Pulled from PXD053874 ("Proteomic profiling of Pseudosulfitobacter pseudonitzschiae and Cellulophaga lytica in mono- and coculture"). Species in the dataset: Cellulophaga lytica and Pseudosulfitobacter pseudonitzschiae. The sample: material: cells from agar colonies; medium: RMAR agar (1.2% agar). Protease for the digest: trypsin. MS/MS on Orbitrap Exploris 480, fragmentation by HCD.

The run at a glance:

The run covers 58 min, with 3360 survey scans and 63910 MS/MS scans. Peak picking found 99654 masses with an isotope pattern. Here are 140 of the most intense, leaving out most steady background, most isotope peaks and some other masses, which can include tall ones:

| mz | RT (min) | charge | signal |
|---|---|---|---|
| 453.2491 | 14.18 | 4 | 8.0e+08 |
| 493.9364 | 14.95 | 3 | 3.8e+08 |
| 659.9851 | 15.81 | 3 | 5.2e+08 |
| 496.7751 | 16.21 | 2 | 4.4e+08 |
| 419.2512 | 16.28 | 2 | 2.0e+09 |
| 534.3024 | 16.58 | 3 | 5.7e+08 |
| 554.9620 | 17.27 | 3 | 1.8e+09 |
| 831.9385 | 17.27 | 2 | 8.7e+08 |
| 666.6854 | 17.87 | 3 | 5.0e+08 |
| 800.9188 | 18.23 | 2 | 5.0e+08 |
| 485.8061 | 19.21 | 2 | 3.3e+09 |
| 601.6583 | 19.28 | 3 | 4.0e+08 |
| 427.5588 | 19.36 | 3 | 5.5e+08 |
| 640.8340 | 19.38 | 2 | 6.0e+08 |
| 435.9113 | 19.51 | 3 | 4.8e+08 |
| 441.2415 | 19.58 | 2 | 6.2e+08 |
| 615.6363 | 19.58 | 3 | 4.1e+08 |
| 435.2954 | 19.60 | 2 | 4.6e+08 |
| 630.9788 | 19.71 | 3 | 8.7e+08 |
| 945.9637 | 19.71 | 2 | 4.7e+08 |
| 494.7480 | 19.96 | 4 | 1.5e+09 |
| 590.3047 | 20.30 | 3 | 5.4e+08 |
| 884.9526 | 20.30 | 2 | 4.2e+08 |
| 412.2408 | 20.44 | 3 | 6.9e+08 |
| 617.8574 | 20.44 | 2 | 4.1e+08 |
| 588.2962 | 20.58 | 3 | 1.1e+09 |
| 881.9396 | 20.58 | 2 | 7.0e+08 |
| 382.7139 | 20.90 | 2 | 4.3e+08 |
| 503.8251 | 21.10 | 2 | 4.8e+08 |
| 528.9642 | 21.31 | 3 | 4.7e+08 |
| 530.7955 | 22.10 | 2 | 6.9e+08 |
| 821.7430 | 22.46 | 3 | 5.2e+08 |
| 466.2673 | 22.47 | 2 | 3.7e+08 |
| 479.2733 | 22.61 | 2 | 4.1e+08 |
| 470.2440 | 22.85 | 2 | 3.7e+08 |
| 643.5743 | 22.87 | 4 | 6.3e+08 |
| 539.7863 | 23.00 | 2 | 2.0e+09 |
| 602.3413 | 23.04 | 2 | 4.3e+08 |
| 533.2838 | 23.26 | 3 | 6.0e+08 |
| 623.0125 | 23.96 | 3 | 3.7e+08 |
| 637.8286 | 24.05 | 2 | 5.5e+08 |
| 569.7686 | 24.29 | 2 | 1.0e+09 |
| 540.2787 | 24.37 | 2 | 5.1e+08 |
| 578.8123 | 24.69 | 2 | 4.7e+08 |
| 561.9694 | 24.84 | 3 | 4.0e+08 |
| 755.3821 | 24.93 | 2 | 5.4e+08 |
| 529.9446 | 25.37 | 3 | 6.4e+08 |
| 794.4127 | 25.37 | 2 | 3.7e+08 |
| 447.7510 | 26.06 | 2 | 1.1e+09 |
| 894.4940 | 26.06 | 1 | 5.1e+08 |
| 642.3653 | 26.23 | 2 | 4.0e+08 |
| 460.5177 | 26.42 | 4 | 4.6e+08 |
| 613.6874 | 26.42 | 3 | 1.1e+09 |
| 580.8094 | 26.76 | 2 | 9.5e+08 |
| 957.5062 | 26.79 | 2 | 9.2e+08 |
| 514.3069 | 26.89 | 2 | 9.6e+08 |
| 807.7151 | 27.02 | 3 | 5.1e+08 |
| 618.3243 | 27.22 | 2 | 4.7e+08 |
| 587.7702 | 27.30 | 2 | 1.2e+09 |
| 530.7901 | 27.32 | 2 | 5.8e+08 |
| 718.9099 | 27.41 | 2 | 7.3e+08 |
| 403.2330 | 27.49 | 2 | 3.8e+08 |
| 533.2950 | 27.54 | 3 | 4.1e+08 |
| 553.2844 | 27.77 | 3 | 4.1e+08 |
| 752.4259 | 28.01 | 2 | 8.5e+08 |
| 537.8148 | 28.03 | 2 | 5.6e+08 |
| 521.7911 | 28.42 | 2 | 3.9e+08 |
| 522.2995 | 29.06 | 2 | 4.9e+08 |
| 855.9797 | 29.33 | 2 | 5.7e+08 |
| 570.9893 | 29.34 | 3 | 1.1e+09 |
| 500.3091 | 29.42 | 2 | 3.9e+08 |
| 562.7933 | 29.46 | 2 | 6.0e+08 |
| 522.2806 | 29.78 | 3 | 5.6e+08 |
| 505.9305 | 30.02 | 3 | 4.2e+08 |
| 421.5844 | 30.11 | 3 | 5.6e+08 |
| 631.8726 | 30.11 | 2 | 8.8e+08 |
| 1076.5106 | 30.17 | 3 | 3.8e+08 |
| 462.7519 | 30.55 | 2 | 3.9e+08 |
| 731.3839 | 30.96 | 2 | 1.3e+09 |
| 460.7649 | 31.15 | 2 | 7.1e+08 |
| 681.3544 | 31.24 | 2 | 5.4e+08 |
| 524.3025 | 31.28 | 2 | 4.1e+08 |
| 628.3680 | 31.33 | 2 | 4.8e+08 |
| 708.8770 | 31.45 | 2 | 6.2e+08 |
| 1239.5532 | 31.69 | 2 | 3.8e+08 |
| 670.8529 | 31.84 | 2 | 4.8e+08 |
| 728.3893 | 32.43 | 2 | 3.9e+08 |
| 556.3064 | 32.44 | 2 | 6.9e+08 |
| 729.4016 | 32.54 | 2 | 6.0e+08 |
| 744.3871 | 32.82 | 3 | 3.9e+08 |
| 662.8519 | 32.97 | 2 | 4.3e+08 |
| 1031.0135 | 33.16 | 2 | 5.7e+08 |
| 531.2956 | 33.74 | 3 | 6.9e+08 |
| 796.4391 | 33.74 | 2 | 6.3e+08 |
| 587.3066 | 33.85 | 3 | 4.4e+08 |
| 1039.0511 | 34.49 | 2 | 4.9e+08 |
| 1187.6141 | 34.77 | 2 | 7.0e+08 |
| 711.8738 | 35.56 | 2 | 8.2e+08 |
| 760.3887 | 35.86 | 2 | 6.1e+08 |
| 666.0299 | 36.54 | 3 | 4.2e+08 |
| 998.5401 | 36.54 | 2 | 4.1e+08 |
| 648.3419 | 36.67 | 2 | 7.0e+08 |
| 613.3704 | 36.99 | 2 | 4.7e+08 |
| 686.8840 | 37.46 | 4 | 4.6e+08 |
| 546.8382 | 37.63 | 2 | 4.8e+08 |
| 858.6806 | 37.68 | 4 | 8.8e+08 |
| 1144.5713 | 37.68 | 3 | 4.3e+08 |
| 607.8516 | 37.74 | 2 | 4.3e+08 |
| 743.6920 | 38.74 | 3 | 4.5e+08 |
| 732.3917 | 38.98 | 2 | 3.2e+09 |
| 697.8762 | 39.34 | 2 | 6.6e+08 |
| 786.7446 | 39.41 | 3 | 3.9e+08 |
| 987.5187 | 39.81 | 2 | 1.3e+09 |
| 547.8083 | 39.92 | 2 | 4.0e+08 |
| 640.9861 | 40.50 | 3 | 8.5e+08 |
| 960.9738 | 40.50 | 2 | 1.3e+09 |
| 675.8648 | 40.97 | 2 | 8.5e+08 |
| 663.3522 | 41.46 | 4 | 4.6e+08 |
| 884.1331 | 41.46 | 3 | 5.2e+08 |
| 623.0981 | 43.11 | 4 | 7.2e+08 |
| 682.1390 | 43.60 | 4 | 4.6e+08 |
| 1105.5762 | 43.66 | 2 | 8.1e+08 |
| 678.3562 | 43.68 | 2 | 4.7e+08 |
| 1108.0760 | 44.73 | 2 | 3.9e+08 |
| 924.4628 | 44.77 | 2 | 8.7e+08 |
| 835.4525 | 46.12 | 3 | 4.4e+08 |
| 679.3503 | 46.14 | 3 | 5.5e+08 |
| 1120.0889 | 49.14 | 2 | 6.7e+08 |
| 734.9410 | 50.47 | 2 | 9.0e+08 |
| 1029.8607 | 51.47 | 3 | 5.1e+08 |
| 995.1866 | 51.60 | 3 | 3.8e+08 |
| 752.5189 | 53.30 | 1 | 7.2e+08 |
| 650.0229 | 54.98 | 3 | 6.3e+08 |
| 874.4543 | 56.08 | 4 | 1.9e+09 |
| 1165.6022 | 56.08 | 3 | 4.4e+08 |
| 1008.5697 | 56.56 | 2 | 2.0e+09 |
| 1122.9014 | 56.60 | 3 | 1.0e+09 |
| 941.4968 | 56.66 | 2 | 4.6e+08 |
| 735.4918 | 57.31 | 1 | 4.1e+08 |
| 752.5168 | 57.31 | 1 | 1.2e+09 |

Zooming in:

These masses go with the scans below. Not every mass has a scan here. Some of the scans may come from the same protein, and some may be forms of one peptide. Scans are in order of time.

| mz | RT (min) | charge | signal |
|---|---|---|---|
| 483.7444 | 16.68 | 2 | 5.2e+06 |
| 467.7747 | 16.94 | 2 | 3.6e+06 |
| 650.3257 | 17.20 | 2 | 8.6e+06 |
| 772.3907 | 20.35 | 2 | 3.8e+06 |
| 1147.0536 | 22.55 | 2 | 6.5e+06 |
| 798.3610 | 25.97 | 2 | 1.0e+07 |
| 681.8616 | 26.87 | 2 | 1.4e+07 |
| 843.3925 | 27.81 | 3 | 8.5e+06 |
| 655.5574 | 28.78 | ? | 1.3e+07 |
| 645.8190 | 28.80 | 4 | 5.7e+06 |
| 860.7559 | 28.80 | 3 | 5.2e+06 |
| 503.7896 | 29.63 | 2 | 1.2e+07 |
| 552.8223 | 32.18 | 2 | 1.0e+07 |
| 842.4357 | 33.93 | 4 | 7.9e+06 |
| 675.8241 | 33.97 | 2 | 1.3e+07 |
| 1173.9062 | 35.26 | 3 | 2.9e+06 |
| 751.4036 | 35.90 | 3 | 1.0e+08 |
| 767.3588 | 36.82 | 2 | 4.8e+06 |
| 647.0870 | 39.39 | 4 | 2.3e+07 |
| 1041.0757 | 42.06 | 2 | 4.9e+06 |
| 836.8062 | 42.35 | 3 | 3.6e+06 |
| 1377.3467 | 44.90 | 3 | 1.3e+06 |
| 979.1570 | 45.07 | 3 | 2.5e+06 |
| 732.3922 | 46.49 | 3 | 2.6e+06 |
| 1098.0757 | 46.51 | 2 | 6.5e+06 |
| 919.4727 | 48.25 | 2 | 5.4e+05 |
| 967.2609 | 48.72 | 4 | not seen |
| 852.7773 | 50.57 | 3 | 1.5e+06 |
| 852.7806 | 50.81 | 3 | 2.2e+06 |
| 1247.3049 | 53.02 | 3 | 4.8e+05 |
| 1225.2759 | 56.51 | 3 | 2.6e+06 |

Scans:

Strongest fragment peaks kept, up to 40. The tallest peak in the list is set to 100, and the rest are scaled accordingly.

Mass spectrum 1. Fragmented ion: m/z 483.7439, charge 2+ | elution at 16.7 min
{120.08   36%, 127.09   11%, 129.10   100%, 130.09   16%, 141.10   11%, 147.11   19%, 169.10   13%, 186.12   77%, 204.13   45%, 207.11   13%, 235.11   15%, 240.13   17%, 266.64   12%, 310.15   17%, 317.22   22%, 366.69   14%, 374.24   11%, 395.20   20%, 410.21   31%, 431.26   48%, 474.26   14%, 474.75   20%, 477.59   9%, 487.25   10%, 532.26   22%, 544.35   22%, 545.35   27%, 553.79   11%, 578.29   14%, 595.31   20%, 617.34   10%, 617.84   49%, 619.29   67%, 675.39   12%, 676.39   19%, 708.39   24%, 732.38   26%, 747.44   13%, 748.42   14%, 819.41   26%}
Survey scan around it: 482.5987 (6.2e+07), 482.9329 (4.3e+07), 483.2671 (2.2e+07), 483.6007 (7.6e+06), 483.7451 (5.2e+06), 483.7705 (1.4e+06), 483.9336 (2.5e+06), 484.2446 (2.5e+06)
What each peak is: 395.20: y3; 532.26: y4; 266.64: y4++; 619.29: y5; 310.15: y5++; 732.38: y6; 366.69: y6++; 819.41: y7; 410.21: y7++; 235.11: b2; 207.11: a2; 120.08: Imm-F
Call: FSISHGYR [confident, 99%]
Protein: Gliding motility protein SprA N-terminal domain-containing protein (Celly_1877, F0RCK3)

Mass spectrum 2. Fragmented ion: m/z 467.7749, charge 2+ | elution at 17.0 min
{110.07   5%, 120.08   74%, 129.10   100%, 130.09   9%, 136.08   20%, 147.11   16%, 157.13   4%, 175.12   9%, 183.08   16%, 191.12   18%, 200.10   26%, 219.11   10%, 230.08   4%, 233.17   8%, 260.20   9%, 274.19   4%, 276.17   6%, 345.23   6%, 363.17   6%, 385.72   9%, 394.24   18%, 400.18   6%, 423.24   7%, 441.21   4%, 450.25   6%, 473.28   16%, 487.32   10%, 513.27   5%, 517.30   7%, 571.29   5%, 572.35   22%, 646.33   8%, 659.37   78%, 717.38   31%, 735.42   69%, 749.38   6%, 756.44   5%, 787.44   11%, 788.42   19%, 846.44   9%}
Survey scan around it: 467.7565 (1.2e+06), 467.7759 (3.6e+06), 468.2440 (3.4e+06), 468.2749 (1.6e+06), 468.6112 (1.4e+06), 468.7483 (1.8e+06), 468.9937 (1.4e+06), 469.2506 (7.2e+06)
What each peak is: 147.11: y1; 260.20: y2; 487.32: y4; 659.37: y6; 276.17: b2; 129.10: y1-H2O; 130.09: y1-NH3; 385.72: y7-NH3++; 400.18: internal GDLN; 120.08: Imm-F
Call: FKGDLNLK [confident, 99%]
Protein: Gliding motility protein SprA N-terminal domain-containing protein (Celly_1877, F0RCK3)
Probably mixed in: AQYVQGLR, 2+, precursor 467.76. Ions: 175.12: y1; 200.10: b2; 345.23: y3; 363.17: b3; 473.28: y4; 572.35: y5; 735.42: y6

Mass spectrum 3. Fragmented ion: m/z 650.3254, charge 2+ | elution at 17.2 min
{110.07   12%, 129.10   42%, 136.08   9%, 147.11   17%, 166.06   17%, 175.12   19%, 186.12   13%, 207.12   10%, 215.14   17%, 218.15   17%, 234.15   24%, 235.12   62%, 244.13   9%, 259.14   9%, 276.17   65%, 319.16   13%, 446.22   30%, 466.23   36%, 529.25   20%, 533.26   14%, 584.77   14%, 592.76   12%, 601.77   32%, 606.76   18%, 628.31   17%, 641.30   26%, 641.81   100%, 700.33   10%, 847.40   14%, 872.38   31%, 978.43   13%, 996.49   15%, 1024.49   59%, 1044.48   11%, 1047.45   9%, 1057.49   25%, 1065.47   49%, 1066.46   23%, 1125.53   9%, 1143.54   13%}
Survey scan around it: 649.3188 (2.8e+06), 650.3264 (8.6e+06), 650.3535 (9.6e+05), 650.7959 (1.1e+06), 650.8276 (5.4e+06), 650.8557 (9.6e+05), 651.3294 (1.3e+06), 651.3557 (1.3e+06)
What each peak is: 175.12: y1; 276.17: y2; 1044.48: y8; 1143.54: y9; 1024.49: b8; 1125.53: b9; 259.14: y2-NH3; 996.49: a8; 641.81: precursor-NH3++; 136.08: Imm-Y
Call: RVNFNYTETR [probable, 90%]
Protein: Gliding motility protein SprA N-terminal domain-containing protein (Celly_1877, F0RCK3)

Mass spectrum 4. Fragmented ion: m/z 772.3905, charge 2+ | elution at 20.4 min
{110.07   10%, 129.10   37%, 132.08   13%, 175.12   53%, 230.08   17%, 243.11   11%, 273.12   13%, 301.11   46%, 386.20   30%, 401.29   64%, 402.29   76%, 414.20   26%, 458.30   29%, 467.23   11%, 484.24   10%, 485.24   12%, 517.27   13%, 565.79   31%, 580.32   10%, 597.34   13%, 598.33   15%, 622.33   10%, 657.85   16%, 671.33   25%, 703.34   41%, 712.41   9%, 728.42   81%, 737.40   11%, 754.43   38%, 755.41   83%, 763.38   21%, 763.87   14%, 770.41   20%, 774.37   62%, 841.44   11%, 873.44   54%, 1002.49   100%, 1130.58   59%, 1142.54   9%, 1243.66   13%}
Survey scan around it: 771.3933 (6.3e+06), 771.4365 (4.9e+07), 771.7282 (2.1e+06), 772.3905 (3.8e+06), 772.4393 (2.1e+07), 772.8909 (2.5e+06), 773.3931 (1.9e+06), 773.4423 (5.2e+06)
What each peak is: 175.12: y1; 517.27: y4; 703.34: y6; 774.37: y7; 873.44: y8; 1002.49: y9; 1130.58: y10; 565.79: y10++; 1243.66: y11; 622.33: y11++; 657.85: y12++; 230.08: b3; 301.11: b4; 414.20: b5; 671.33: b7; 770.41: b8; 841.44: b9; 1142.54: b12; 273.12: a4; 386.20: a5; 763.38: precursor-H2O++; 763.87: precursor-NH3++
Call: GGDALKEVAGEDINR [confident, 99%]
Protein: Gliding motility protein SprA N-terminal domain-containing protein (Celly_1877, F0RCK3)

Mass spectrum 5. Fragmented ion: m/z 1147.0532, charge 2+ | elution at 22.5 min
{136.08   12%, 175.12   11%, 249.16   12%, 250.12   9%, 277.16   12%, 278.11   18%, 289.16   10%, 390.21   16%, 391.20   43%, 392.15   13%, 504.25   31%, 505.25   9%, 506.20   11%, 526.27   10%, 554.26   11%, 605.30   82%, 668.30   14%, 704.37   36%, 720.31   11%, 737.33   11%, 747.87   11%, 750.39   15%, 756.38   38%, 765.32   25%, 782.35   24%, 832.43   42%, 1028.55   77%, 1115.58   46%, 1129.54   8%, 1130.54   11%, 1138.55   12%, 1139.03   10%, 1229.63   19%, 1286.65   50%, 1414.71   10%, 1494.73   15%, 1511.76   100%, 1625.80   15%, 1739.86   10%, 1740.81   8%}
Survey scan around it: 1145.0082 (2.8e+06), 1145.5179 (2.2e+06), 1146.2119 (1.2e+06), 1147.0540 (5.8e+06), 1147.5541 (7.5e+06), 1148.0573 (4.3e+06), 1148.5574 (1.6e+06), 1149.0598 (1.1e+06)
What each peak is: 175.12: y1; 289.16: y2; 390.21: y3; 504.25: y4; 605.30: y5; 704.37: y6; 832.43: y7; 1028.55: y9; 1115.58: y10; 1229.63: y11; 1286.65: y12; 1414.71: y13; 1511.76: y14; 756.38: y14++; 1625.80: y15; 1739.86: y16; 277.16: b2; 391.20: b3; 554.26: b4; 668.30: b5; 782.35: b6; 1494.73: y14-NH3; 747.87: y14-NH3++; 765.32: b6-NH3; 249.16: a2; 526.27: a4; 1138.55: precursor-NH3++; 250.12: internal NY-CO; 278.11: internal NY; 136.08: Imm-Y
Call: YINYNNPQGNSPVQVTNTNR [confident, 99%]
Protein: Gliding motility protein SprA N-terminal domain-containing protein (Celly_1877, F0RCK3)

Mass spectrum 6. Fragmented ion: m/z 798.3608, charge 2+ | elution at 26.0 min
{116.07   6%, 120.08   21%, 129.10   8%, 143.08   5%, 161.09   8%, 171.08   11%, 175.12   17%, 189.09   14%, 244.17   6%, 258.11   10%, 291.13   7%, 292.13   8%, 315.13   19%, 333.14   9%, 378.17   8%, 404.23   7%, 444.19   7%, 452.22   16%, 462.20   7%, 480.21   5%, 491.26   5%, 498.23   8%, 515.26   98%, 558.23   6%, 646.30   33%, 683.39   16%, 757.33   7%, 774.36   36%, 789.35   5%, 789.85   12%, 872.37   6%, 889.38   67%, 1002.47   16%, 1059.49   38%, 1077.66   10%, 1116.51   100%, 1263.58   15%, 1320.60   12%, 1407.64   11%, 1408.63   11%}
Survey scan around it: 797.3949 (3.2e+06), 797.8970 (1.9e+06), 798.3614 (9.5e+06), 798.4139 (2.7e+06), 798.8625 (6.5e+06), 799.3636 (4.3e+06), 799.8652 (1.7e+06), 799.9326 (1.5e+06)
What each peak is: 175.12: y1; 515.26: y4; 646.30: y5; 774.36: y6; 889.38: y7; 1002.47: y8; 1059.49: y9; 1116.51: y10; 1263.58: y11; 1320.60: y12; 1407.64: y13; 189.09: b2; 333.14: b4; 480.21: b5; 498.23: y4-NH3; 757.33: y6-NH3; 171.08: b2-H2O; 258.11: b3-H2O; 315.13: b4-H2O; 462.20: b5-H2O; 161.09: a2; 452.22: a5; 789.35: precursor-H2O++; 789.85: precursor-NH3++; 292.13: internal SGF; 120.08: Imm-F; 1408.63: y13 iso1
Call: STSGFGGIDQMPNER [confident, 99%]
Protein: Gliding motility protein SprA N-terminal domain-containing protein (Celly_1877, F0RCK3)

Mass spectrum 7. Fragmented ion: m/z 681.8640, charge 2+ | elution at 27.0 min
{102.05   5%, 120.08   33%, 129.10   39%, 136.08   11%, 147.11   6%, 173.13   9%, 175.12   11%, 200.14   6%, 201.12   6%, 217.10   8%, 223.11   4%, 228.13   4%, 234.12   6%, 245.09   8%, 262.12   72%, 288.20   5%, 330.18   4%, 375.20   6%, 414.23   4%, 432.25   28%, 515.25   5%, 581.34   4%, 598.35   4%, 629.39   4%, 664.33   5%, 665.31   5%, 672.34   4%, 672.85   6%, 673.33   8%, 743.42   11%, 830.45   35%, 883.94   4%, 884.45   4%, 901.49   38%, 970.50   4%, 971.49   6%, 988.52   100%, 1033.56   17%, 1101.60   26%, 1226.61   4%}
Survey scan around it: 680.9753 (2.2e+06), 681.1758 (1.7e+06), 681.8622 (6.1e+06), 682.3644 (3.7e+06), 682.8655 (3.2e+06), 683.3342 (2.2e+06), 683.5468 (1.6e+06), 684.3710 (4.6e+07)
What each peak is: 175.12: y1; 288.20: y2; 743.42: y6; 830.45: y7; 901.49: y8; 988.52: y9; 1101.60: y10; 262.12: b2; 375.20: b3; 884.45: y8-NH3; 970.50: y9-H2O; 971.49: y9-NH3; 245.09: b2-NH3; 234.12: a2; 173.13: internal IS-CO; 200.14: internal NI-CO; 201.12: internal IS; 228.13: internal NI; 120.08: Imm-F
Call: FNISASNNNIIR [confident, 99%]
Protein: Gliding motility protein SprA N-terminal domain-containing protein (Celly_1877, F0RCK3)

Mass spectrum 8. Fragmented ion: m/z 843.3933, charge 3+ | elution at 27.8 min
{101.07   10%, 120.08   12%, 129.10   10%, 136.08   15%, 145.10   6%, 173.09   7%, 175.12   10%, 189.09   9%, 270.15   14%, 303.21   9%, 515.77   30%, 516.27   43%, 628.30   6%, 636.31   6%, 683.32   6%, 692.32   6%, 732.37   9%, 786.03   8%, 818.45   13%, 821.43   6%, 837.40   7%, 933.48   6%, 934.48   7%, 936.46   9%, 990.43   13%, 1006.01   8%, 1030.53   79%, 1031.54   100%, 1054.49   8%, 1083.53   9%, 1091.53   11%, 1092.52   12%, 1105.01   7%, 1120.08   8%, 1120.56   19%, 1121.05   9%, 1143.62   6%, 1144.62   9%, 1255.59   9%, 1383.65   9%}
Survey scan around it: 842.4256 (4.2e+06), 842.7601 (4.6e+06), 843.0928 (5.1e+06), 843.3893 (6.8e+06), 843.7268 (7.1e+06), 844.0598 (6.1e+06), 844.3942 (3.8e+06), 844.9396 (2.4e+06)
What each peak is: 175.12: y1; 821.43: y6; 936.46: y7; 1083.53: y8; 990.43: y16++; 1054.49: y17++; 1105.01: y18++; 786.03: y19+++; 173.09: b2; 145.10: a2; 837.40: precursor-H2O+++; 101.07: Imm-Q; 120.08: Imm-F
Call: TAFTKSDEFESTTFDQFKENR [probable, 90%]
Protein: Gliding motility protein SprA N-terminal domain-containing protein (Celly_1877, F0RCK3)
Probably mixed in: STVTQTEKSEYQIPDSWIEKR, 3+, precursor 842.42. Ions: 189.09: b2; 303.21: y2; 818.45: y6; 933.48: y7; 1030.53: y8; 1091.53: b10; 1143.62: y9

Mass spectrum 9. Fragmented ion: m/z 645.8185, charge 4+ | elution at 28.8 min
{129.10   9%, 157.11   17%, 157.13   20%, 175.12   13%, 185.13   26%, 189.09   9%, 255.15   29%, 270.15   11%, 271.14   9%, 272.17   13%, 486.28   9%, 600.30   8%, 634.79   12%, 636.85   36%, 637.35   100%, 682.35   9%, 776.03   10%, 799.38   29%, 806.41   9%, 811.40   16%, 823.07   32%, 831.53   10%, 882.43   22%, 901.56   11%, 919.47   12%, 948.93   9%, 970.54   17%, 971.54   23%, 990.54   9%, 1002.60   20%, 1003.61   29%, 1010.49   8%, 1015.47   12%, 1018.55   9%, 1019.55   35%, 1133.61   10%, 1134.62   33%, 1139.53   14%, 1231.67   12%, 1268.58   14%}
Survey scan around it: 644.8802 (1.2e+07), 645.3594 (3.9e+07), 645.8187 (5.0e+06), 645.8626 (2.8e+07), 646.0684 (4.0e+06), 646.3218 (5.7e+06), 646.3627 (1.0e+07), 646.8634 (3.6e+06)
What each peak is: 175.12: y1; 682.35: y5; 811.40: y6; 882.43: y7; 1010.49: y8; 1139.53: y9; 1268.58: y10; 634.79: y10++; 948.93: y16++; 799.38: y21+++; 823.07: y22+++; 185.13: b2; 600.30: b12++; 157.11: y1-H2O; 157.13: a2
Call: IAAAQTKEEADAIEEQAEDYTKR [confident, 99%]
Protein: Gliding motility protein SprA N-terminal domain-containing protein (Celly_1877, F0RCK3)

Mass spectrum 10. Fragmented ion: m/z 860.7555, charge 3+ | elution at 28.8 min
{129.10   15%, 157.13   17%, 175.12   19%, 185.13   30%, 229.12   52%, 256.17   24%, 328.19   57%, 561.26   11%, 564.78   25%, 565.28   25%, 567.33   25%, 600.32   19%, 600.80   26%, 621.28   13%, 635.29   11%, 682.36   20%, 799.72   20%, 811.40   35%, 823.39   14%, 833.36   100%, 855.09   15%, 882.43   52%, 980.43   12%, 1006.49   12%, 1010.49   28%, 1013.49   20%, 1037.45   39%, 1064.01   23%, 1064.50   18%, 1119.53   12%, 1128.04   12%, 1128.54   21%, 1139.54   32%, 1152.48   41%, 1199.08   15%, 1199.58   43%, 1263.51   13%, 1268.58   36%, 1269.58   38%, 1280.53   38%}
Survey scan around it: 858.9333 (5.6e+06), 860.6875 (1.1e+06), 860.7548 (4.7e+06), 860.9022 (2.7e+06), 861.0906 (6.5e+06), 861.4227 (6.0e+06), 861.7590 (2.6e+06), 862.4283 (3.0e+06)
Same neutral mass as scan 9, in a different charge state and at about the same time. Recurring here: that scan's b2, y1, y5, y6, y7, y8, y9 and y10.
What each peak is: 175.12: y1; 567.33: y4; 682.36: y5; 811.40: y6; 882.43: y7; 1010.49: y8; 1139.54: y9; 1268.58: y10; 185.13: b2; 256.17: b3; 1128.54: b11; 564.78: b11++; 1199.58: b12; 561.26: y9-H2O++; 157.13: a2; 565.28: b11++ iso1; 1269.58: y10 iso1
Call: IAAAQTKEEADAIEEQAEDYTKR [confident, 99%]
Protein: Gliding motility protein SprA N-terminal domain-containing protein (Celly_1877, F0RCK3)

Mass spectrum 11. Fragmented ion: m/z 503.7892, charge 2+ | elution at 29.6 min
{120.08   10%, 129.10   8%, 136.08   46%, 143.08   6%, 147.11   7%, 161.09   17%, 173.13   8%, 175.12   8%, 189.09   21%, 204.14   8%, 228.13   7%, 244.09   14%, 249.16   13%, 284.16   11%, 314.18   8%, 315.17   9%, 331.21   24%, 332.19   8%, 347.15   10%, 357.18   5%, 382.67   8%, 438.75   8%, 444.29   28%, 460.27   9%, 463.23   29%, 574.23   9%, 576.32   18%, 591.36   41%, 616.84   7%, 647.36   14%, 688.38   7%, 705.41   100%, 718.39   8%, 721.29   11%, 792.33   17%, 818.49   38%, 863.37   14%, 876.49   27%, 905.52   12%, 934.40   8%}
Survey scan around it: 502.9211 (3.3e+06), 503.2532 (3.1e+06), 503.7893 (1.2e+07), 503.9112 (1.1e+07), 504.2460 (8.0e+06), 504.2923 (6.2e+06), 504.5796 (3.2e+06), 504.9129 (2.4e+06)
What each peak is: 175.12: y1; 331.21: y3; 444.29: y4; 591.36: y5; 705.41: y6; 818.49: y7; 905.52: y8; 189.09: b2; 314.18: y3-NH3; 688.38: y6-NH3; 284.16: b3-H2O; 161.09: a2; 228.13: internal IN; 315.17: internal SIN; 120.08: Imm-F
Call: TSINFIGVR [confident, 99%]
Protein: Gliding motility protein SprA N-terminal domain-containing protein (Celly_1877, F0RCK3)
Probably mixed in: SGYHEFAAALMQGK, 3+, precursor 503.91. Ions: 147.11: y1; 204.14: y2; 332.19: y3; 463.23: y4; 574.23: b5; 576.32: y5; 647.36: y6; 718.39: y7; 721.29: b6; 792.33: b7; 863.37: b8; 934.40: b9

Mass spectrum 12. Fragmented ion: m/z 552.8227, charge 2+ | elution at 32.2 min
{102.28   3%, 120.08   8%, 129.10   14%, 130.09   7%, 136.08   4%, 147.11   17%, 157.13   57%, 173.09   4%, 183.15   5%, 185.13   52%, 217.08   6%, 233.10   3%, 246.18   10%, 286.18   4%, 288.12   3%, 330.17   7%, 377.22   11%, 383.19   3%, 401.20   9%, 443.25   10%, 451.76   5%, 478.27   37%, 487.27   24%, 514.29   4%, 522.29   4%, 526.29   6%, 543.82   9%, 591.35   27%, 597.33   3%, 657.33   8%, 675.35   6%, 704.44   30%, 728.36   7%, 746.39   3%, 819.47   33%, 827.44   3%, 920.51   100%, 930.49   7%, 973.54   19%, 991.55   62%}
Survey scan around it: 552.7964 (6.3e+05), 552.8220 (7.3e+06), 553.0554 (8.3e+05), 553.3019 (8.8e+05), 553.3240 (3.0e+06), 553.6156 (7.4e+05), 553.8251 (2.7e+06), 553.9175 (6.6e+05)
What each peak is: 147.11: y1; 246.18: y2; 377.22: y3; 478.27: y4; 591.35: y5; 704.44: y6; 819.47: y7; 920.51: y8; 991.55: y9; 185.13: b2; 286.18: b3; 401.20: b4; 514.29: b5; 129.10: y1-H2O; 130.09: y1-NH3; 451.76: y8-H2O++; 973.54: y9-H2O; 487.27: y9-H2O++; 383.19: b4-H2O; 157.13: a2; 543.82: precursor-H2O++; 173.09: internal AT; 217.08: internal TD; 233.10: internal TM; 288.12: internal ATD; 330.17: internal TDL; 443.25: internal TDLI
Call: IATDLITMVK [confident, 99%]
Protein: Gliding motility protein SprA N-terminal domain-containing protein (Celly_1877, F0RCK3)

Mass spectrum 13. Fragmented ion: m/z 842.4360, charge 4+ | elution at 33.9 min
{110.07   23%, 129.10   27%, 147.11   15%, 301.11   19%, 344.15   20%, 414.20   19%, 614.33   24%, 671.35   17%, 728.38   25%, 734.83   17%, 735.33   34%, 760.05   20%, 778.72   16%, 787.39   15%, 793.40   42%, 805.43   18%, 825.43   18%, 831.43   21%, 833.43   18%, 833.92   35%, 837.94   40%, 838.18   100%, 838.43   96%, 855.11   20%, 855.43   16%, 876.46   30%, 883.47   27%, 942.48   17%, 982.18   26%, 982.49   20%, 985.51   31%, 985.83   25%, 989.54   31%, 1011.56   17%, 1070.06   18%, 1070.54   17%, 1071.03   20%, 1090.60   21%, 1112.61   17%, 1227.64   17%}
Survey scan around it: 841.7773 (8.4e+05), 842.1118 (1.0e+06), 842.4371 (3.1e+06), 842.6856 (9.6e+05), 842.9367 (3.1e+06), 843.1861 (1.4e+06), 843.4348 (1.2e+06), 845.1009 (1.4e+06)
What each peak is: 147.11: y1; 805.43: y7; 876.46: y8; 989.54: y9; 1090.60: y10; 1227.64: y11; 614.33: y11++; 942.48: y26+++; 301.11: b4; 414.20: b5; 1070.54: b21++; 793.40: b23+++; 129.10: y1-H2O; 837.94: precursor-H2O++++; 838.18: precursor-NH3++++; 110.07: Imm-H; 838.43: precursor-NH3++++ iso1
Call: GGDALKEVAGEDINRIQNASTHTIAANLTMQK [probable, 90%]
Protein: Gliding motility protein SprA N-terminal domain-containing protein (Celly_1877, F0RCK3)

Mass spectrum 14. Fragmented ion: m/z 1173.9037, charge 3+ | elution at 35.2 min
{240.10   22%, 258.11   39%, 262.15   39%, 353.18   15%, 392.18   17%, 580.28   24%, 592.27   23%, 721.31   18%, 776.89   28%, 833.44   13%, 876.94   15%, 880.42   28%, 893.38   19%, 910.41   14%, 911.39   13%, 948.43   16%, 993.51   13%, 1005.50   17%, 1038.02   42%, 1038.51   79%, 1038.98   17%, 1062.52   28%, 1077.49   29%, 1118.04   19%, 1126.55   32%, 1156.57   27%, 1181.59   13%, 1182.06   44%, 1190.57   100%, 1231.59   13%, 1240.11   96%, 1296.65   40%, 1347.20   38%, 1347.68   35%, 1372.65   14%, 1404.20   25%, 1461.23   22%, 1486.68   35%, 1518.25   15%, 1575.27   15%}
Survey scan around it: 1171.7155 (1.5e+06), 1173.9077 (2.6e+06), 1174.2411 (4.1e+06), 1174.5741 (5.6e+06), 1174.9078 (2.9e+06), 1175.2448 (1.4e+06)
What each peak is: 262.15: y2; 592.27: y5; 721.31: y6; 948.43: y8; 1077.49: y9; 1190.57: y10; 776.89: y13++; 833.44: y14++; 876.94: y15++; 1005.50: y17++; 1062.52: y18++; 1126.55: y19++; 1240.11: y21++; 1296.65: y22++; 1404.20: y24++; 1461.23: y25++; 1518.25: y26++; 1575.27: y27++; 258.11: b2; 1118.04: y19-NH3++; 1181.59: y20-H2O++; 1182.06: y20-NH3++; 1231.59: y21-NH3++; 240.10: b2-H2O; 353.18: b3-H2O; 910.41: b8-H2O; 911.39: b8-NH3; 1156.57: b20-H2O++
Call: EQLNNNNTIVQQNEQSLSFKIENLESQDSR [confident, 99%]
Protein: Gliding motility protein SprA N-terminal domain-containing protein (Celly_1877, F0RCK3)

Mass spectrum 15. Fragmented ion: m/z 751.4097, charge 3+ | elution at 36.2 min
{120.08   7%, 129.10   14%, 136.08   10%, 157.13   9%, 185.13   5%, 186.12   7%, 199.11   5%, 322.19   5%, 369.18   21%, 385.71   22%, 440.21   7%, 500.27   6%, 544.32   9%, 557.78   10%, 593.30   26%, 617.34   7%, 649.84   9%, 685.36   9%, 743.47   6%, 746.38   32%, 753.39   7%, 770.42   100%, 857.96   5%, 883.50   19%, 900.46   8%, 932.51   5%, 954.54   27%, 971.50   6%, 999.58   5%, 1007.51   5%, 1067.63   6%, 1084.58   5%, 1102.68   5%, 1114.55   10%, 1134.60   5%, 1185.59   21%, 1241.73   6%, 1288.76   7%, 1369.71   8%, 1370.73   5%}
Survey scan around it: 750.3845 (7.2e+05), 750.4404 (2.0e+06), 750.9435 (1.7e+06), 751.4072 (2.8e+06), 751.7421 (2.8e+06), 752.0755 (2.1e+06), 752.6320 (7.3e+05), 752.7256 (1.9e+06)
What each peak is: 544.32: y4; 770.42: y6; 385.71: y6++; 883.50: y7; 954.54: y8; 617.34: b5; 746.38: b6; 900.46: b8; 500.27: b9++; 1114.55: b10; 557.78: b10++; 1185.59: b11; 593.30: b11++; 649.84: b12++; 1369.71: b13; 685.36: b13++; 753.39: y6-NH3; 157.13: internal AL-CO; 185.13: internal AL; 369.18: internal PGVD; 440.21: internal PGVDA; 120.08: Imm-F
Call: FRDVVEPGVDALALPELQQR [confident, 99%]
Protein: Gliding motility protein SprA N-terminal domain-containing protein (Celly_1877, F0RCK3)

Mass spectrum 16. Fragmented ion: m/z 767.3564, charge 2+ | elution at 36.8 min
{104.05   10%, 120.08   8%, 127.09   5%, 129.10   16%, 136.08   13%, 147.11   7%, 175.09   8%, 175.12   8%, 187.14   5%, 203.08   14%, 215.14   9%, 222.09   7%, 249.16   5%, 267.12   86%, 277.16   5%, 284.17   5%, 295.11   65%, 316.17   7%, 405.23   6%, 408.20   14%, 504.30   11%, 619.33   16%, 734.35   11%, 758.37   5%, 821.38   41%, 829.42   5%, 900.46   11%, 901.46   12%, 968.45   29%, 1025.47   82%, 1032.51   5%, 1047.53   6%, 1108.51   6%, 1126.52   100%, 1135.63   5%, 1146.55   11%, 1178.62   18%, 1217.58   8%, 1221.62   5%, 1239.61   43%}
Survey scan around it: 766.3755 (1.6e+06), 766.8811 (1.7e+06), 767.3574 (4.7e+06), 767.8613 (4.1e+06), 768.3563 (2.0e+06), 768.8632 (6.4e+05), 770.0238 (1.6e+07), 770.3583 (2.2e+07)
What each peak is: 175.12: y1; 405.23: y3; 504.30: y4; 619.33: y5; 734.35: y6; 821.38: y7; 968.45: y8; 1025.47: y9; 1126.52: y10; 1239.61: y11; 295.11: b2; 408.20: b3; 1108.51: y10-H2O; 267.12: a2; 187.14: internal LT-CO; 215.14: internal LT; 249.16: internal YL-CO; 277.16: internal YL; 104.05: Imm-M; 120.08: Imm-F; 136.08: Imm-Y
Call: MYLTGFSDDVVMR [confident, 99%]
Protein: Gliding motility protein SprA N-terminal domain-containing protein (Celly_1877, F0RCK3)

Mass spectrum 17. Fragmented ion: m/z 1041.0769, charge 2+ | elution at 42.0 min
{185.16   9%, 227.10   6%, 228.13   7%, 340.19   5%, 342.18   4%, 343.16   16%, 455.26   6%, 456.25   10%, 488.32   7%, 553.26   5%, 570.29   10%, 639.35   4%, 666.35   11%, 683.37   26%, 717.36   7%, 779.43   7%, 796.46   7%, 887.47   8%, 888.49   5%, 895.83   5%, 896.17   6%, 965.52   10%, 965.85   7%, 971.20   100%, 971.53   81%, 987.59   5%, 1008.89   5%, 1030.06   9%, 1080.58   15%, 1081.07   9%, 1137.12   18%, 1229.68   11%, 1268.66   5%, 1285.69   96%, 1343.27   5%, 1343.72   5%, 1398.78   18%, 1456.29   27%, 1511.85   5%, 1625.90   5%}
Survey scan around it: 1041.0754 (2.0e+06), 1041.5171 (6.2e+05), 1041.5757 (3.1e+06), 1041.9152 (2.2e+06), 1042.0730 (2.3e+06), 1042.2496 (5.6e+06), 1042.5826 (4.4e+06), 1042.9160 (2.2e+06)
What each peak is: 717.36: y6; 887.47: y8; 1285.69: y12; 1398.78: y13; 1511.85: y14; 1625.90: y15; 343.16: b3; 456.25: b4; 570.29: b5; 683.37: b6; 796.46: b7; 1268.66: y12-NH3; 553.26: b5-NH3; 666.35: b6-NH3; 779.43: b7-NH3; 342.18: internal NLN; 455.26: internal INLN
Call: DINLNLLPTSIAVNSNINR [probable, 90%]
Protein: Gliding motility protein SprA N-terminal domain-containing protein (Celly_1877, F0RCK3)

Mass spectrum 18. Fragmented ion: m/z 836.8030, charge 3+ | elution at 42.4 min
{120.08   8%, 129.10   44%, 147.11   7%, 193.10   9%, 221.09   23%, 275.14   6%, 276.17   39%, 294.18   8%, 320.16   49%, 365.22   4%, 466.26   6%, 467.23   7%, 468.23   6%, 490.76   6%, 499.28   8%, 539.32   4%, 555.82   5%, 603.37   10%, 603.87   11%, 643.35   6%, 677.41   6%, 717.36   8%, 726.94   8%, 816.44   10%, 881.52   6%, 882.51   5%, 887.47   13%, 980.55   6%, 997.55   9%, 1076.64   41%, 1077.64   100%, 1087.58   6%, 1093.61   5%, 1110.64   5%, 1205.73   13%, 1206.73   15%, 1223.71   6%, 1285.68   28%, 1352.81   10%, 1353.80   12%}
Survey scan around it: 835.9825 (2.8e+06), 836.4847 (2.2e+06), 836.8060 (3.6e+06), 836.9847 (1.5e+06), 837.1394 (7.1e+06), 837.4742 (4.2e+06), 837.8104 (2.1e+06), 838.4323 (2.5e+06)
Compared with scan 17, this peptide measures about 427.25 Da heavier. Recurring here: scan 17's y6, y8 and y12. Shifted by that mass: that scan's b5 to 997.55 (b8 here), b6 to 1110.64 (b9 here), b7 to 1223.71 (b10 here).
What each peak is: 717.36: y6; 816.44: y7; 887.47: y8; 1087.58: y10; 1285.68: y12; 643.35: y12++; 997.55: b8; 499.28: b8++; 1110.64: b9; 555.82: b9++; 1223.71: b10; 490.76: b8-NH3++; 1093.61: b9-NH3
Call: WLKDINLNLLPTSIAVNSNINR [probable, 90%]
Protein: Gliding motility protein SprA N-terminal domain-containing protein (Celly_1877, F0RCK3)
Probably mixed in: GYVFKPVTSILTAFK, 2+, precursor 835.98. Ions: 147.11: y1; 221.09: b2; 294.18: y2; 320.16: b3; 365.22: y3; 466.26: y4; 467.23: b4; 1076.64: y10

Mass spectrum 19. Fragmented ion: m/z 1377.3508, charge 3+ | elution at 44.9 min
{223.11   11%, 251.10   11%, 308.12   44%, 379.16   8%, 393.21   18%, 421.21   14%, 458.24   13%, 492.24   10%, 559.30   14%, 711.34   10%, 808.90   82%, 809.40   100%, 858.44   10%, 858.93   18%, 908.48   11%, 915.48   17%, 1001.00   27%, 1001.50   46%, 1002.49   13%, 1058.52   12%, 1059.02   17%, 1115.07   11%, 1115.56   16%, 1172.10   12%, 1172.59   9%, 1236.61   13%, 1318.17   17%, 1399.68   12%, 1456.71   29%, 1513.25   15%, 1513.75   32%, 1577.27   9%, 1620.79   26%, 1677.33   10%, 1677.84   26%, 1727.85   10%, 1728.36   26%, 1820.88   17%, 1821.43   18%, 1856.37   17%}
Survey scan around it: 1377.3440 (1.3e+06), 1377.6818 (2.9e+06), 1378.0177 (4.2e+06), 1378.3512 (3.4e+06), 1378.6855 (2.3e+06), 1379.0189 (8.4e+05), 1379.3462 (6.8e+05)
What each peak is: 559.30: y5; 915.48: y8; 458.24: y8++; 808.90: y14++; 858.44: y15++; 1001.00: y18++; 1058.52: y19++; 1115.07: y20++; 251.10: b2; 308.12: b3; 421.21: b4; 492.24: b5; 223.11: a2; 393.21: a4; 809.40: y14++ iso1; 858.93: y15++ iso1; 1001.50: y18++ iso1; 1059.02: y19++ iso1
Call: SYGIAGQTLSQINYYEIIDGEVVPVNEFDAREPGVMR [probable, 90%]
Protein: Gliding motility protein SprA N-terminal domain-containing protein (Celly_1877, F0RCK3)

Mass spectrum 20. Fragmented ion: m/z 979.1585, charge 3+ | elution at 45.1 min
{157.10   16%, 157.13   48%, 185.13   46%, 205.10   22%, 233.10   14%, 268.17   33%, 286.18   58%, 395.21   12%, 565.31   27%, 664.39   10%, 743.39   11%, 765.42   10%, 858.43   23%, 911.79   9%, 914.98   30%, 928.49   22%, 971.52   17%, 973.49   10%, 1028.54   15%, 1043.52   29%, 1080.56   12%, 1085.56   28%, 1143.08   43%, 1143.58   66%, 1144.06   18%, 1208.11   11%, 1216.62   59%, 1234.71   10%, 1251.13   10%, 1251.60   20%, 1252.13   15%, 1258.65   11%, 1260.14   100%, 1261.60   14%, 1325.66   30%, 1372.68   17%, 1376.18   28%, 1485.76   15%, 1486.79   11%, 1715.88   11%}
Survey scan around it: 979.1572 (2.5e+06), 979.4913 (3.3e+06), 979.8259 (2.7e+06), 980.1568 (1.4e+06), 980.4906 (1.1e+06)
What each peak is: 395.21: y3; 565.31: y5; 664.39: y6; 765.42: y7; 928.49: y8; 1043.52: y9; 1258.65: y11; 1372.68: y12; 1485.76: y13; 743.39: y13++; 1715.88: y15; 858.43: y15++; 914.98: y16++; 971.52: y17++; 1028.54: y18++; 1085.56: y19++; 1143.08: y20++; 1216.62: y21++; 1260.14: y22++; 1325.66: y23++; 1376.18: y24++; 185.13: b2; 286.18: b3; 1208.11: y21-NH3++; 1251.13: y22-H2O++; 1251.60: y22-NH3++; 268.17: b3-H2O; 157.13: a2; 973.49: precursor-NH3+++; 157.10: internal VG; 205.10: internal TM-CO; 233.10: internal TM; 1143.58: y20++ iso1
Call: ALTMSFDNNLLTELNSKDYTVGLGYR [confident, 99%]
Protein: Gliding motility protein SprA N-terminal domain-containing protein (Celly_1877, F0RCK3)

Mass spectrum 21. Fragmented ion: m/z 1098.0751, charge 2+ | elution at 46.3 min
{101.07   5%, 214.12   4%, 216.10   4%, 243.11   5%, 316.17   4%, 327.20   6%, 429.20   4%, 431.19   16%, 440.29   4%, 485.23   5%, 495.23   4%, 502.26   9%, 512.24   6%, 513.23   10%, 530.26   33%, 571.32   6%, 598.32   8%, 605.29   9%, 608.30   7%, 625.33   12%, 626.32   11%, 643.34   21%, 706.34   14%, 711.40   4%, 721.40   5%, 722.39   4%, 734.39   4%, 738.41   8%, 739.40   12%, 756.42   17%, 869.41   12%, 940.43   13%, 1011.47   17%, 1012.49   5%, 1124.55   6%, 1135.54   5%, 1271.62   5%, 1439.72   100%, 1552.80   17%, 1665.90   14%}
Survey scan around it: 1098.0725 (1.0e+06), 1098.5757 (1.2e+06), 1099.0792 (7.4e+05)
What each peak is: 605.29: y6; 706.34: y7; 869.41: y8; 940.43: y9; 1011.47: y10; 1124.55: y11; 1271.62: y12; 1439.72: y14; 1552.80: y15; 1665.90: y16; 431.19: b4; 530.26: b5; 643.34: b6; 756.42: b7; 512.24: b5-H2O; 513.23: b5-NH3; 625.33: b6-H2O; 626.32: b6-NH3; 738.41: b7-H2O; 739.40: b7-NH3; 502.26: a5; 214.12: internal NV; 216.10: internal SQ; 243.11: internal QN; 316.17: internal PAF; 327.20: internal NVL; 440.29: internal NVLL; 571.32: internal PAFIAA; 101.07: Imm-Q
Call: TSQNVLLPAFIAAYTGQDASK [confident, 99%]
Protein: Gliding motility protein SprA N-terminal domain-containing protein (Celly_1877, F0RCK3)

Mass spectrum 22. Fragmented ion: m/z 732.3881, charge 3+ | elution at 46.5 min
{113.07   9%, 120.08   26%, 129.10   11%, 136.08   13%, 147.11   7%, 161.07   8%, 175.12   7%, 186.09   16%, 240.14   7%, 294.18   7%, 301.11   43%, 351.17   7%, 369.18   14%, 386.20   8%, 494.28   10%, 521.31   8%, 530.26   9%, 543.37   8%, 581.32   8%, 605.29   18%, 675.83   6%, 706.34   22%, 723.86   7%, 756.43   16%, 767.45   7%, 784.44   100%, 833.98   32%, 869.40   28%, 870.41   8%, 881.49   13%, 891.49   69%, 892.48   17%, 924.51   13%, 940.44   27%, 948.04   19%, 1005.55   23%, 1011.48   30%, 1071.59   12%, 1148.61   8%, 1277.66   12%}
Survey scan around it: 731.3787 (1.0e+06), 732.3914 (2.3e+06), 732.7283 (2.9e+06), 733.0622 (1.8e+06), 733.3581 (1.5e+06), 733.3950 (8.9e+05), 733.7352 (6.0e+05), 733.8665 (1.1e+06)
The same neutral mass as scan 21, in a different charge state and at about the same time. Shared peaks include scan 21's b5, b7, y6, y7, y8, y9 and y10.
What each peak is: 147.11: y1; 605.29: y6; 706.34: y7; 869.40: y8; 940.44: y9; 1011.48: y10; 530.26: b5; 756.43: b7; 924.51: b9; 1071.59: b10; 129.10: y1-H2O; 301.11: internal GQD; 120.08: Imm-F; 136.08: Imm-Y
Call: TSQNVLLPAFIAAYTGQDASK [confident, 99%]
Protein: Gliding motility protein SprA N-terminal domain-containing protein (Celly_1877, F0RCK3)

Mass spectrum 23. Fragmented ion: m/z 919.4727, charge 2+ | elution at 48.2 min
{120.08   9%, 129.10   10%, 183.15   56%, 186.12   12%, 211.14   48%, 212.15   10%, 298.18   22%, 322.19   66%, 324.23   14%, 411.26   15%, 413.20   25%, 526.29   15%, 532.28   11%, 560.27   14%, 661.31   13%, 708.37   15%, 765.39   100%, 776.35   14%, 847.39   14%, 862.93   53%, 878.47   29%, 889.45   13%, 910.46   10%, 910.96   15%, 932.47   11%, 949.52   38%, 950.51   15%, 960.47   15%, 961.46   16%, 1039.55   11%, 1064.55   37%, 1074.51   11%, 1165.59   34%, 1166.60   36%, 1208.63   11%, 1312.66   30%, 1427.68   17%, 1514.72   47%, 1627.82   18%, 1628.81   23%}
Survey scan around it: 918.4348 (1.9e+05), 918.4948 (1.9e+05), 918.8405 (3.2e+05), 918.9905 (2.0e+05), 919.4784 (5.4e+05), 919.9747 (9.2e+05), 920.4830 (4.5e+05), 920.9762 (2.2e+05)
What each peak is: 322.19: y2; 708.37: y6; 765.39: y7; 878.47: y8; 949.52: y9; 1064.55: y10; 1165.59: y11; 1312.66: y12; 1427.68: y13; 1514.72: y14; 1627.82: y15; 862.93: y16++; 211.14: b2; 324.23: b3; 411.26: b4; 526.29: b5; 889.45: b8; 960.47: b9; 932.47: y9-NH3; 183.15: a2; 910.46: precursor-H2O++; 910.96: precursor-NH3++; 298.18: internal PLS; 413.20: internal PLSD; 560.27: internal PLSDF; 120.08: Imm-F; 961.46: b9 iso1; 1166.60: y11 iso1; 1628.81: y15 iso1
Call: IPLSDFTDAIGGITDFR [confident, 99%]
Protein: Gliding motility protein SprA N-terminal domain-containing protein (Celly_1877, F0RCK3)

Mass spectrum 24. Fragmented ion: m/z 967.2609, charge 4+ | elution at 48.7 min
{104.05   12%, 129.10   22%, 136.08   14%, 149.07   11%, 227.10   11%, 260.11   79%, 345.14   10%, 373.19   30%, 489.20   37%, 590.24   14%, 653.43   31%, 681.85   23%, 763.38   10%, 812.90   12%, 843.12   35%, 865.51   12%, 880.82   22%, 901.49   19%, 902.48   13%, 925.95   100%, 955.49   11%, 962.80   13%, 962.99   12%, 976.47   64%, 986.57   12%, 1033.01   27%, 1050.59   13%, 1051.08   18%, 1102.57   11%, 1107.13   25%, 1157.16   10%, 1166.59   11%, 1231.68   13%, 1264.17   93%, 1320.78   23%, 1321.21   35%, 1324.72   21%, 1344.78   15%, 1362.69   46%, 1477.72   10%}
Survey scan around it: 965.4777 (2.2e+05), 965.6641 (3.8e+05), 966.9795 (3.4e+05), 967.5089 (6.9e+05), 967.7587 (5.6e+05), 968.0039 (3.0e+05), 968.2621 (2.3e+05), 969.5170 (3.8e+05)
What each peak is: 1166.59: y9; 1362.69: y11; 681.85: y11++; 1477.72: y12; 812.90: y13++; 925.95: y15++; 976.47: y16++; 1033.01: y17++; 653.43: b6; 1231.68: b11; 1344.78: b12; 901.49: b16++; 962.99: precursor-NH3++++; 345.14: internal SEQ; 489.20: internal PEFD; 590.24: internal PVYDD; 136.08: Imm-Y
Call: KLGIQLPFNYGISEQLITPEFDPVYDDLKLEDR [probable, 90%]
Protein: Gliding motility protein SprA N-terminal domain-containing protein (Celly_1877, F0RCK3)

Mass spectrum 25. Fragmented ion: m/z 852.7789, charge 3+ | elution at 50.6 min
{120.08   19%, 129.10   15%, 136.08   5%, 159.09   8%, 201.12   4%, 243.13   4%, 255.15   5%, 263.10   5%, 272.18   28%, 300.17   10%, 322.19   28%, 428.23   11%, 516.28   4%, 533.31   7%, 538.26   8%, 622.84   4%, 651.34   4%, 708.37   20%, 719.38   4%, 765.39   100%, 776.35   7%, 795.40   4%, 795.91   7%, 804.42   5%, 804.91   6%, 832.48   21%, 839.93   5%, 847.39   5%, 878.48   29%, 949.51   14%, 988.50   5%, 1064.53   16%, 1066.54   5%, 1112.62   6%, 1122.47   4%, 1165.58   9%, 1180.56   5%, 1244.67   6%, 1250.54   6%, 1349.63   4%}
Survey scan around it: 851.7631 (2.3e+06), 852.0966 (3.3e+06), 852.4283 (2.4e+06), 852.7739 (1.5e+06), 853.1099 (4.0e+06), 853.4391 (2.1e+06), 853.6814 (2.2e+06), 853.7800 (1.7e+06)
Relative to scan 23, this peptide measures about 718.38 Da heavier. Recurring here: that scan's y2, y6, y7, y8, y9, y10 and y11. Moved by the same mass: scan 23's b5 to 1244.67 (b10 here).
What each peak is: 322.19: y2; 538.26: y4; 651.34: y5; 708.37: y6; 765.39: y7; 878.48: y8; 949.51: y9; 1064.53: y10; 1165.58: y11; 300.17: b2; 428.23: b3; 719.38: b5; 832.48: b6; 1244.67: b10; 622.84: b10++; 804.42: b13++; 839.93: b14++; 1112.62: b9-NH3; 795.40: b13-H2O++; 795.91: b13-NH3++; 272.18: a2; 201.12: internal LS; 263.10: internal DF; 533.31: internal IQYK; 120.08: Imm-F; 136.08: Imm-Y; 159.09: Imm-W
Call: WIQYKIPLSDFTDAIGGITDFR [confident, 99%]
Protein: Gliding motility protein SprA N-terminal domain-containing protein (Celly_1877, F0RCK3)

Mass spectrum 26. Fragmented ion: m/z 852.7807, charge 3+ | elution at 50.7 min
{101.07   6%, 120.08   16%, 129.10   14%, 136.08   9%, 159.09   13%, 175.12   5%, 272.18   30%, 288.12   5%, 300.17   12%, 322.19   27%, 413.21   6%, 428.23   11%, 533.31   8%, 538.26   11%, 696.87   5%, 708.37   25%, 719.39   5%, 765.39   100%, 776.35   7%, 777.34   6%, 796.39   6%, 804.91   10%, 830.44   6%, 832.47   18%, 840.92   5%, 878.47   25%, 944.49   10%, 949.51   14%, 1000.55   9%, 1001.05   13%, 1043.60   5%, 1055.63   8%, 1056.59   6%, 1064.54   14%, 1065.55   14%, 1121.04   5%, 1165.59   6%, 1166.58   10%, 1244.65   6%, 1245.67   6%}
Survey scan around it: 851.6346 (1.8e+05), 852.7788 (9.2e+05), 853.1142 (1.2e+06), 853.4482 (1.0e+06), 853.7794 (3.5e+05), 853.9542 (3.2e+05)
The same precursor as scan 25 and at about the same time. Recurring here: that scan's y2, y4, y6, y7, y8, y9, y10 and y11.
What each peak is: 175.12: y1; 322.19: y2; 538.26: y4; 708.37: y6; 765.39: y7; 878.47: y8; 949.51: y9; 1064.54: y10; 1165.59: y11; 300.17: b2; 428.23: b3; 719.39: b5; 832.47: b6; 944.49: b17-H2O++; 272.18: a2; 288.12: internal TDA; 413.21: internal PLSD; 533.31: internal IQYK; 101.07: Imm-Q; 120.08: Imm-F; 136.08: Imm-Y; 159.09: Imm-W; 1065.55: y10 iso1
Call: WIQYKIPLSDFTDAIGGITDFR [confident, 99%]
Protein: Gliding motility protein SprA N-terminal domain-containing protein (Celly_1877, F0RCK3)

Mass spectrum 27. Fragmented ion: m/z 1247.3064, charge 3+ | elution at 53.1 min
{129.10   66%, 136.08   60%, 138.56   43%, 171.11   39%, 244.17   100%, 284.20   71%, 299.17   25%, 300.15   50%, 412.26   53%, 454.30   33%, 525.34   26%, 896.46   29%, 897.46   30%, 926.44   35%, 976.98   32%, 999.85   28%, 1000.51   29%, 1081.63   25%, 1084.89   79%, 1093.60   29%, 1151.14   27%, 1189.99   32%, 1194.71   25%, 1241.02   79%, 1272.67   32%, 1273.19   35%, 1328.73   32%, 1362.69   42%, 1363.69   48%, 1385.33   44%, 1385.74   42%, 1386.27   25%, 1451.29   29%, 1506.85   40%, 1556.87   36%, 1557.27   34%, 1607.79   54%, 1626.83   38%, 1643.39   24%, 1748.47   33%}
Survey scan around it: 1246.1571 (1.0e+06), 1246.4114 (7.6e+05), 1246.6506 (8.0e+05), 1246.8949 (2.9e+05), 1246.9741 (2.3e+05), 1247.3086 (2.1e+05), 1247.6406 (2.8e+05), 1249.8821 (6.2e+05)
What each peak is: 1362.69: y11; 1607.79: y27++; 171.11: b2; 284.20: b3; 412.26: b4; 525.34: b5; 299.17: internal GIQ; 136.08: Imm-Y; 1363.69: y11 iso1
Call: LGIQLPFN[Deamidated]YGISEQLITPEFDPVYDDLKLEDR selected as M+1 [unlikely, 30%]; LGIQLPFNYGISEQLITPEFDPVYDDLKLEDR selected as M+2 [unlikely, 20%]; LGIQLPFNYGISEQ[Deamidated]LITPEFDPVYDDLKLEDR selected as M+1 [unlikely, 10%]
The extra dalton could be deamidation or an isotope peak.
Protein: Gliding motility protein SprA N-terminal domain-containing protein (Celly_1877, F0RCK3), if the peptide is right

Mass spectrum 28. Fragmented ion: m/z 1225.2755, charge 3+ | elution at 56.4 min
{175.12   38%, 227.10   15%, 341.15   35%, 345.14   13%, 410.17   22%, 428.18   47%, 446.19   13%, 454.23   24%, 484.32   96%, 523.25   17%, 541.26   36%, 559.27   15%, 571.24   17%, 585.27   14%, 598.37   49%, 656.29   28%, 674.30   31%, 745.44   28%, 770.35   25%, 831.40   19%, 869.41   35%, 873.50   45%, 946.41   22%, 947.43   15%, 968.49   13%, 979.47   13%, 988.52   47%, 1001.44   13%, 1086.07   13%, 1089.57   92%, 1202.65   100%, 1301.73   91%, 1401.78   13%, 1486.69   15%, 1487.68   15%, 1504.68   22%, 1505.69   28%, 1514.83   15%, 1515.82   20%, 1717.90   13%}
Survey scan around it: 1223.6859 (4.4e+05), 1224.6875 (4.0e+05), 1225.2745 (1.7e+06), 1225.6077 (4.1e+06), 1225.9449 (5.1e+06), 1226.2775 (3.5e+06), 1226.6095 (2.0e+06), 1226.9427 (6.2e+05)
What each peak is: 175.12: y1; 484.32: y4; 598.37: y5; 745.44: y6; 873.50: y7; 988.52: y8; 1089.57: y9; 1202.65: y10; 1301.73: y11; 1514.83: y13; 345.14: b3; 446.19: b4; 559.27: b5; 674.30: b6; 1001.44: b9; 1504.68: b13; 428.18: b4-H2O; 541.26: b5-H2O; 656.29: b6-H2O; 227.10: internal PE; 341.15: internal PEN; 454.23: internal LPEN; 571.24: internal PETQD; 585.27: internal PENIM; 1505.69: b13 iso1
Call: ENTTIDPETQDFLPENIMANVVLTDQFNPLVR [confident, 99%]
Protein: Gliding motility protein SprA N-terminal domain-containing protein (Celly_1877, F0RCK3)

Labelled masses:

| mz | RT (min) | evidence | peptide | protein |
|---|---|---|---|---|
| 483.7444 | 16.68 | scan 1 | FSISHGYR | Gliding motility protein SprA N-terminal domain-containing protein (F0RCK3) |
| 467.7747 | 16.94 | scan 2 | FKGDLNLK | Gliding motility protein SprA N-terminal domain-containing protein (F0RCK3) |
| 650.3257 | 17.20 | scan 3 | RVNFNYTETR | Gliding motility protein SprA N-terminal domain-containing protein (F0RCK3) |
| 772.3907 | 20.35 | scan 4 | GGDALKEVAGEDINR | Gliding motility protein SprA N-terminal domain-containing protein (F0RCK3) |
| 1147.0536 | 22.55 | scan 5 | YINYNNPQGNSPVQVTNTNR | Gliding motility protein SprA N-terminal domain-containing protein (F0RCK3) |
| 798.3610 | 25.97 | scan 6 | STSGFGGIDQMPNER | Gliding motility protein SprA N-terminal domain-containing protein (F0RCK3) |
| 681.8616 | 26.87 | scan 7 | FNISASNNNIIR | Gliding motility protein SprA N-terminal domain-containing protein (F0RCK3) |
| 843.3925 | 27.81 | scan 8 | TAFTKSDEFESTTFDQFKENR | Gliding motility protein SprA N-terminal domain-containing protein (F0RCK3) |
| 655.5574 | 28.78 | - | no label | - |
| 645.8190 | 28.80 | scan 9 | IAAAQTKEEADAIEEQAEDYTKR | Gliding motility protein SprA N-terminal domain-containing protein (F0RCK3) |
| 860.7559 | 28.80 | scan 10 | IAAAQTKEEADAIEEQAEDYTKR | Gliding motility protein SprA N-terminal domain-containing protein (F0RCK3) |
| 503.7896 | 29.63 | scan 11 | TSINFIGVR | Gliding motility protein SprA N-terminal domain-containing protein (F0RCK3) |
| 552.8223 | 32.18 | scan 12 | IATDLITMVK | Gliding motility protein SprA N-terminal domain-containing protein (F0RCK3) |
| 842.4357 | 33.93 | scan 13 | GGDALKEVAGEDINRIQNASTHTIAANLTMQK | Gliding motility protein SprA N-terminal domain-containing protein (F0RCK3) |
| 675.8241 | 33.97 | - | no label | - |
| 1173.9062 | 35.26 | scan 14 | EQLNNNNTIVQQNEQSLSFKIENLESQDSR | Gliding motility protein SprA N-terminal domain-containing protein (F0RCK3) |
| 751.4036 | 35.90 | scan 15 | FRDVVEPGVDALALPELQQR | Gliding motility protein SprA N-terminal domain-containing protein (F0RCK3) |
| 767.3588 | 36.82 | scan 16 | MYLTGFSDDVVMR | Gliding motility protein SprA N-terminal domain-containing protein (F0RCK3) |
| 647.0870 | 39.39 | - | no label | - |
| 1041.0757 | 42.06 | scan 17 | DINLNLLPTSIAVNSNINR | Gliding motility protein SprA N-terminal domain-containing protein (F0RCK3) |
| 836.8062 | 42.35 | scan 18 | WLKDINLNLLPTSIAVNSNINR | Gliding motility protein SprA N-terminal domain-containing protein (F0RCK3) |
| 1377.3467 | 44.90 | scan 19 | SYGIAGQTLSQINYYEIIDGEVVPVNEFDAREPGVMR | Gliding motility protein SprA N-terminal domain-containing protein (F0RCK3) |
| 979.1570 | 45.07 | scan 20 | ALTMSFDNNLLTELNSKDYTVGLGYR | Gliding motility protein SprA N-terminal domain-containing protein (F0RCK3) |
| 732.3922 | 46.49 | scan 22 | TSQNVLLPAFIAAYTGQDASK | Gliding motility protein SprA N-terminal domain-containing protein (F0RCK3) |
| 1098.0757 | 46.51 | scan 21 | TSQNVLLPAFIAAYTGQDASK | Gliding motility protein SprA N-terminal domain-containing protein (F0RCK3) |
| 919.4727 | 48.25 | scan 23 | IPLSDFTDAIGGITDFR | Gliding motility protein SprA N-terminal domain-containing protein (F0RCK3) |
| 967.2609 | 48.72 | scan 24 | KLGIQLPFNYGISEQLITPEFDPVYDDLKLEDR | Gliding motility protein SprA N-terminal domain-containing protein (F0RCK3) |
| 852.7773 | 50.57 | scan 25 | WIQYKIPLSDFTDAIGGITDFR | Gliding motility protein SprA N-terminal domain-containing protein (F0RCK3) |
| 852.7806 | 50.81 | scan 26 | WIQYKIPLSDFTDAIGGITDFR | Gliding motility protein SprA N-terminal domain-containing protein (F0RCK3) |
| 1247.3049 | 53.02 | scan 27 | LGIQLPFN[Deamidated]YGISEQLITPEFDPVYDDLKLEDR selected as M+1 (only a guess) | Gliding motility protein SprA N-terminal domain-containing protein (F0RCK3), if the peptide is right |
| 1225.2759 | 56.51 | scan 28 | ENTTIDPETQDFLPENIMANVVLTDQFNPLVR | Gliding motility protein SprA N-terminal domain-containing protein (F0RCK3) |

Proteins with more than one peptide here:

- Scans 1, 2, 3, 4, 5, 6, 7, 8, 9, 10, 11, 12, 13, 14, 15, 16, 17, 18, 19, 20, 21, 22, 23, 24, 25, 26 and 28: 24 peptides of Gliding motility protein SprA N-terminal domain-containing protein (Celly_1877, F0RCK3). These scans cover residues 1139-1158, 1220-1241, 1248-1260, 1320-1349, 1439-1475, 1545-1559, 1582-1646, 1719-1740, 1747-1766, 1786-1797, 1863-1894, 1932-1951, 2071-2091, 2117-2137, 2171-2178, 2193-2224, 2244-2269 and 2286-2293 of its 2372 residues. Scan 27 may belong here too.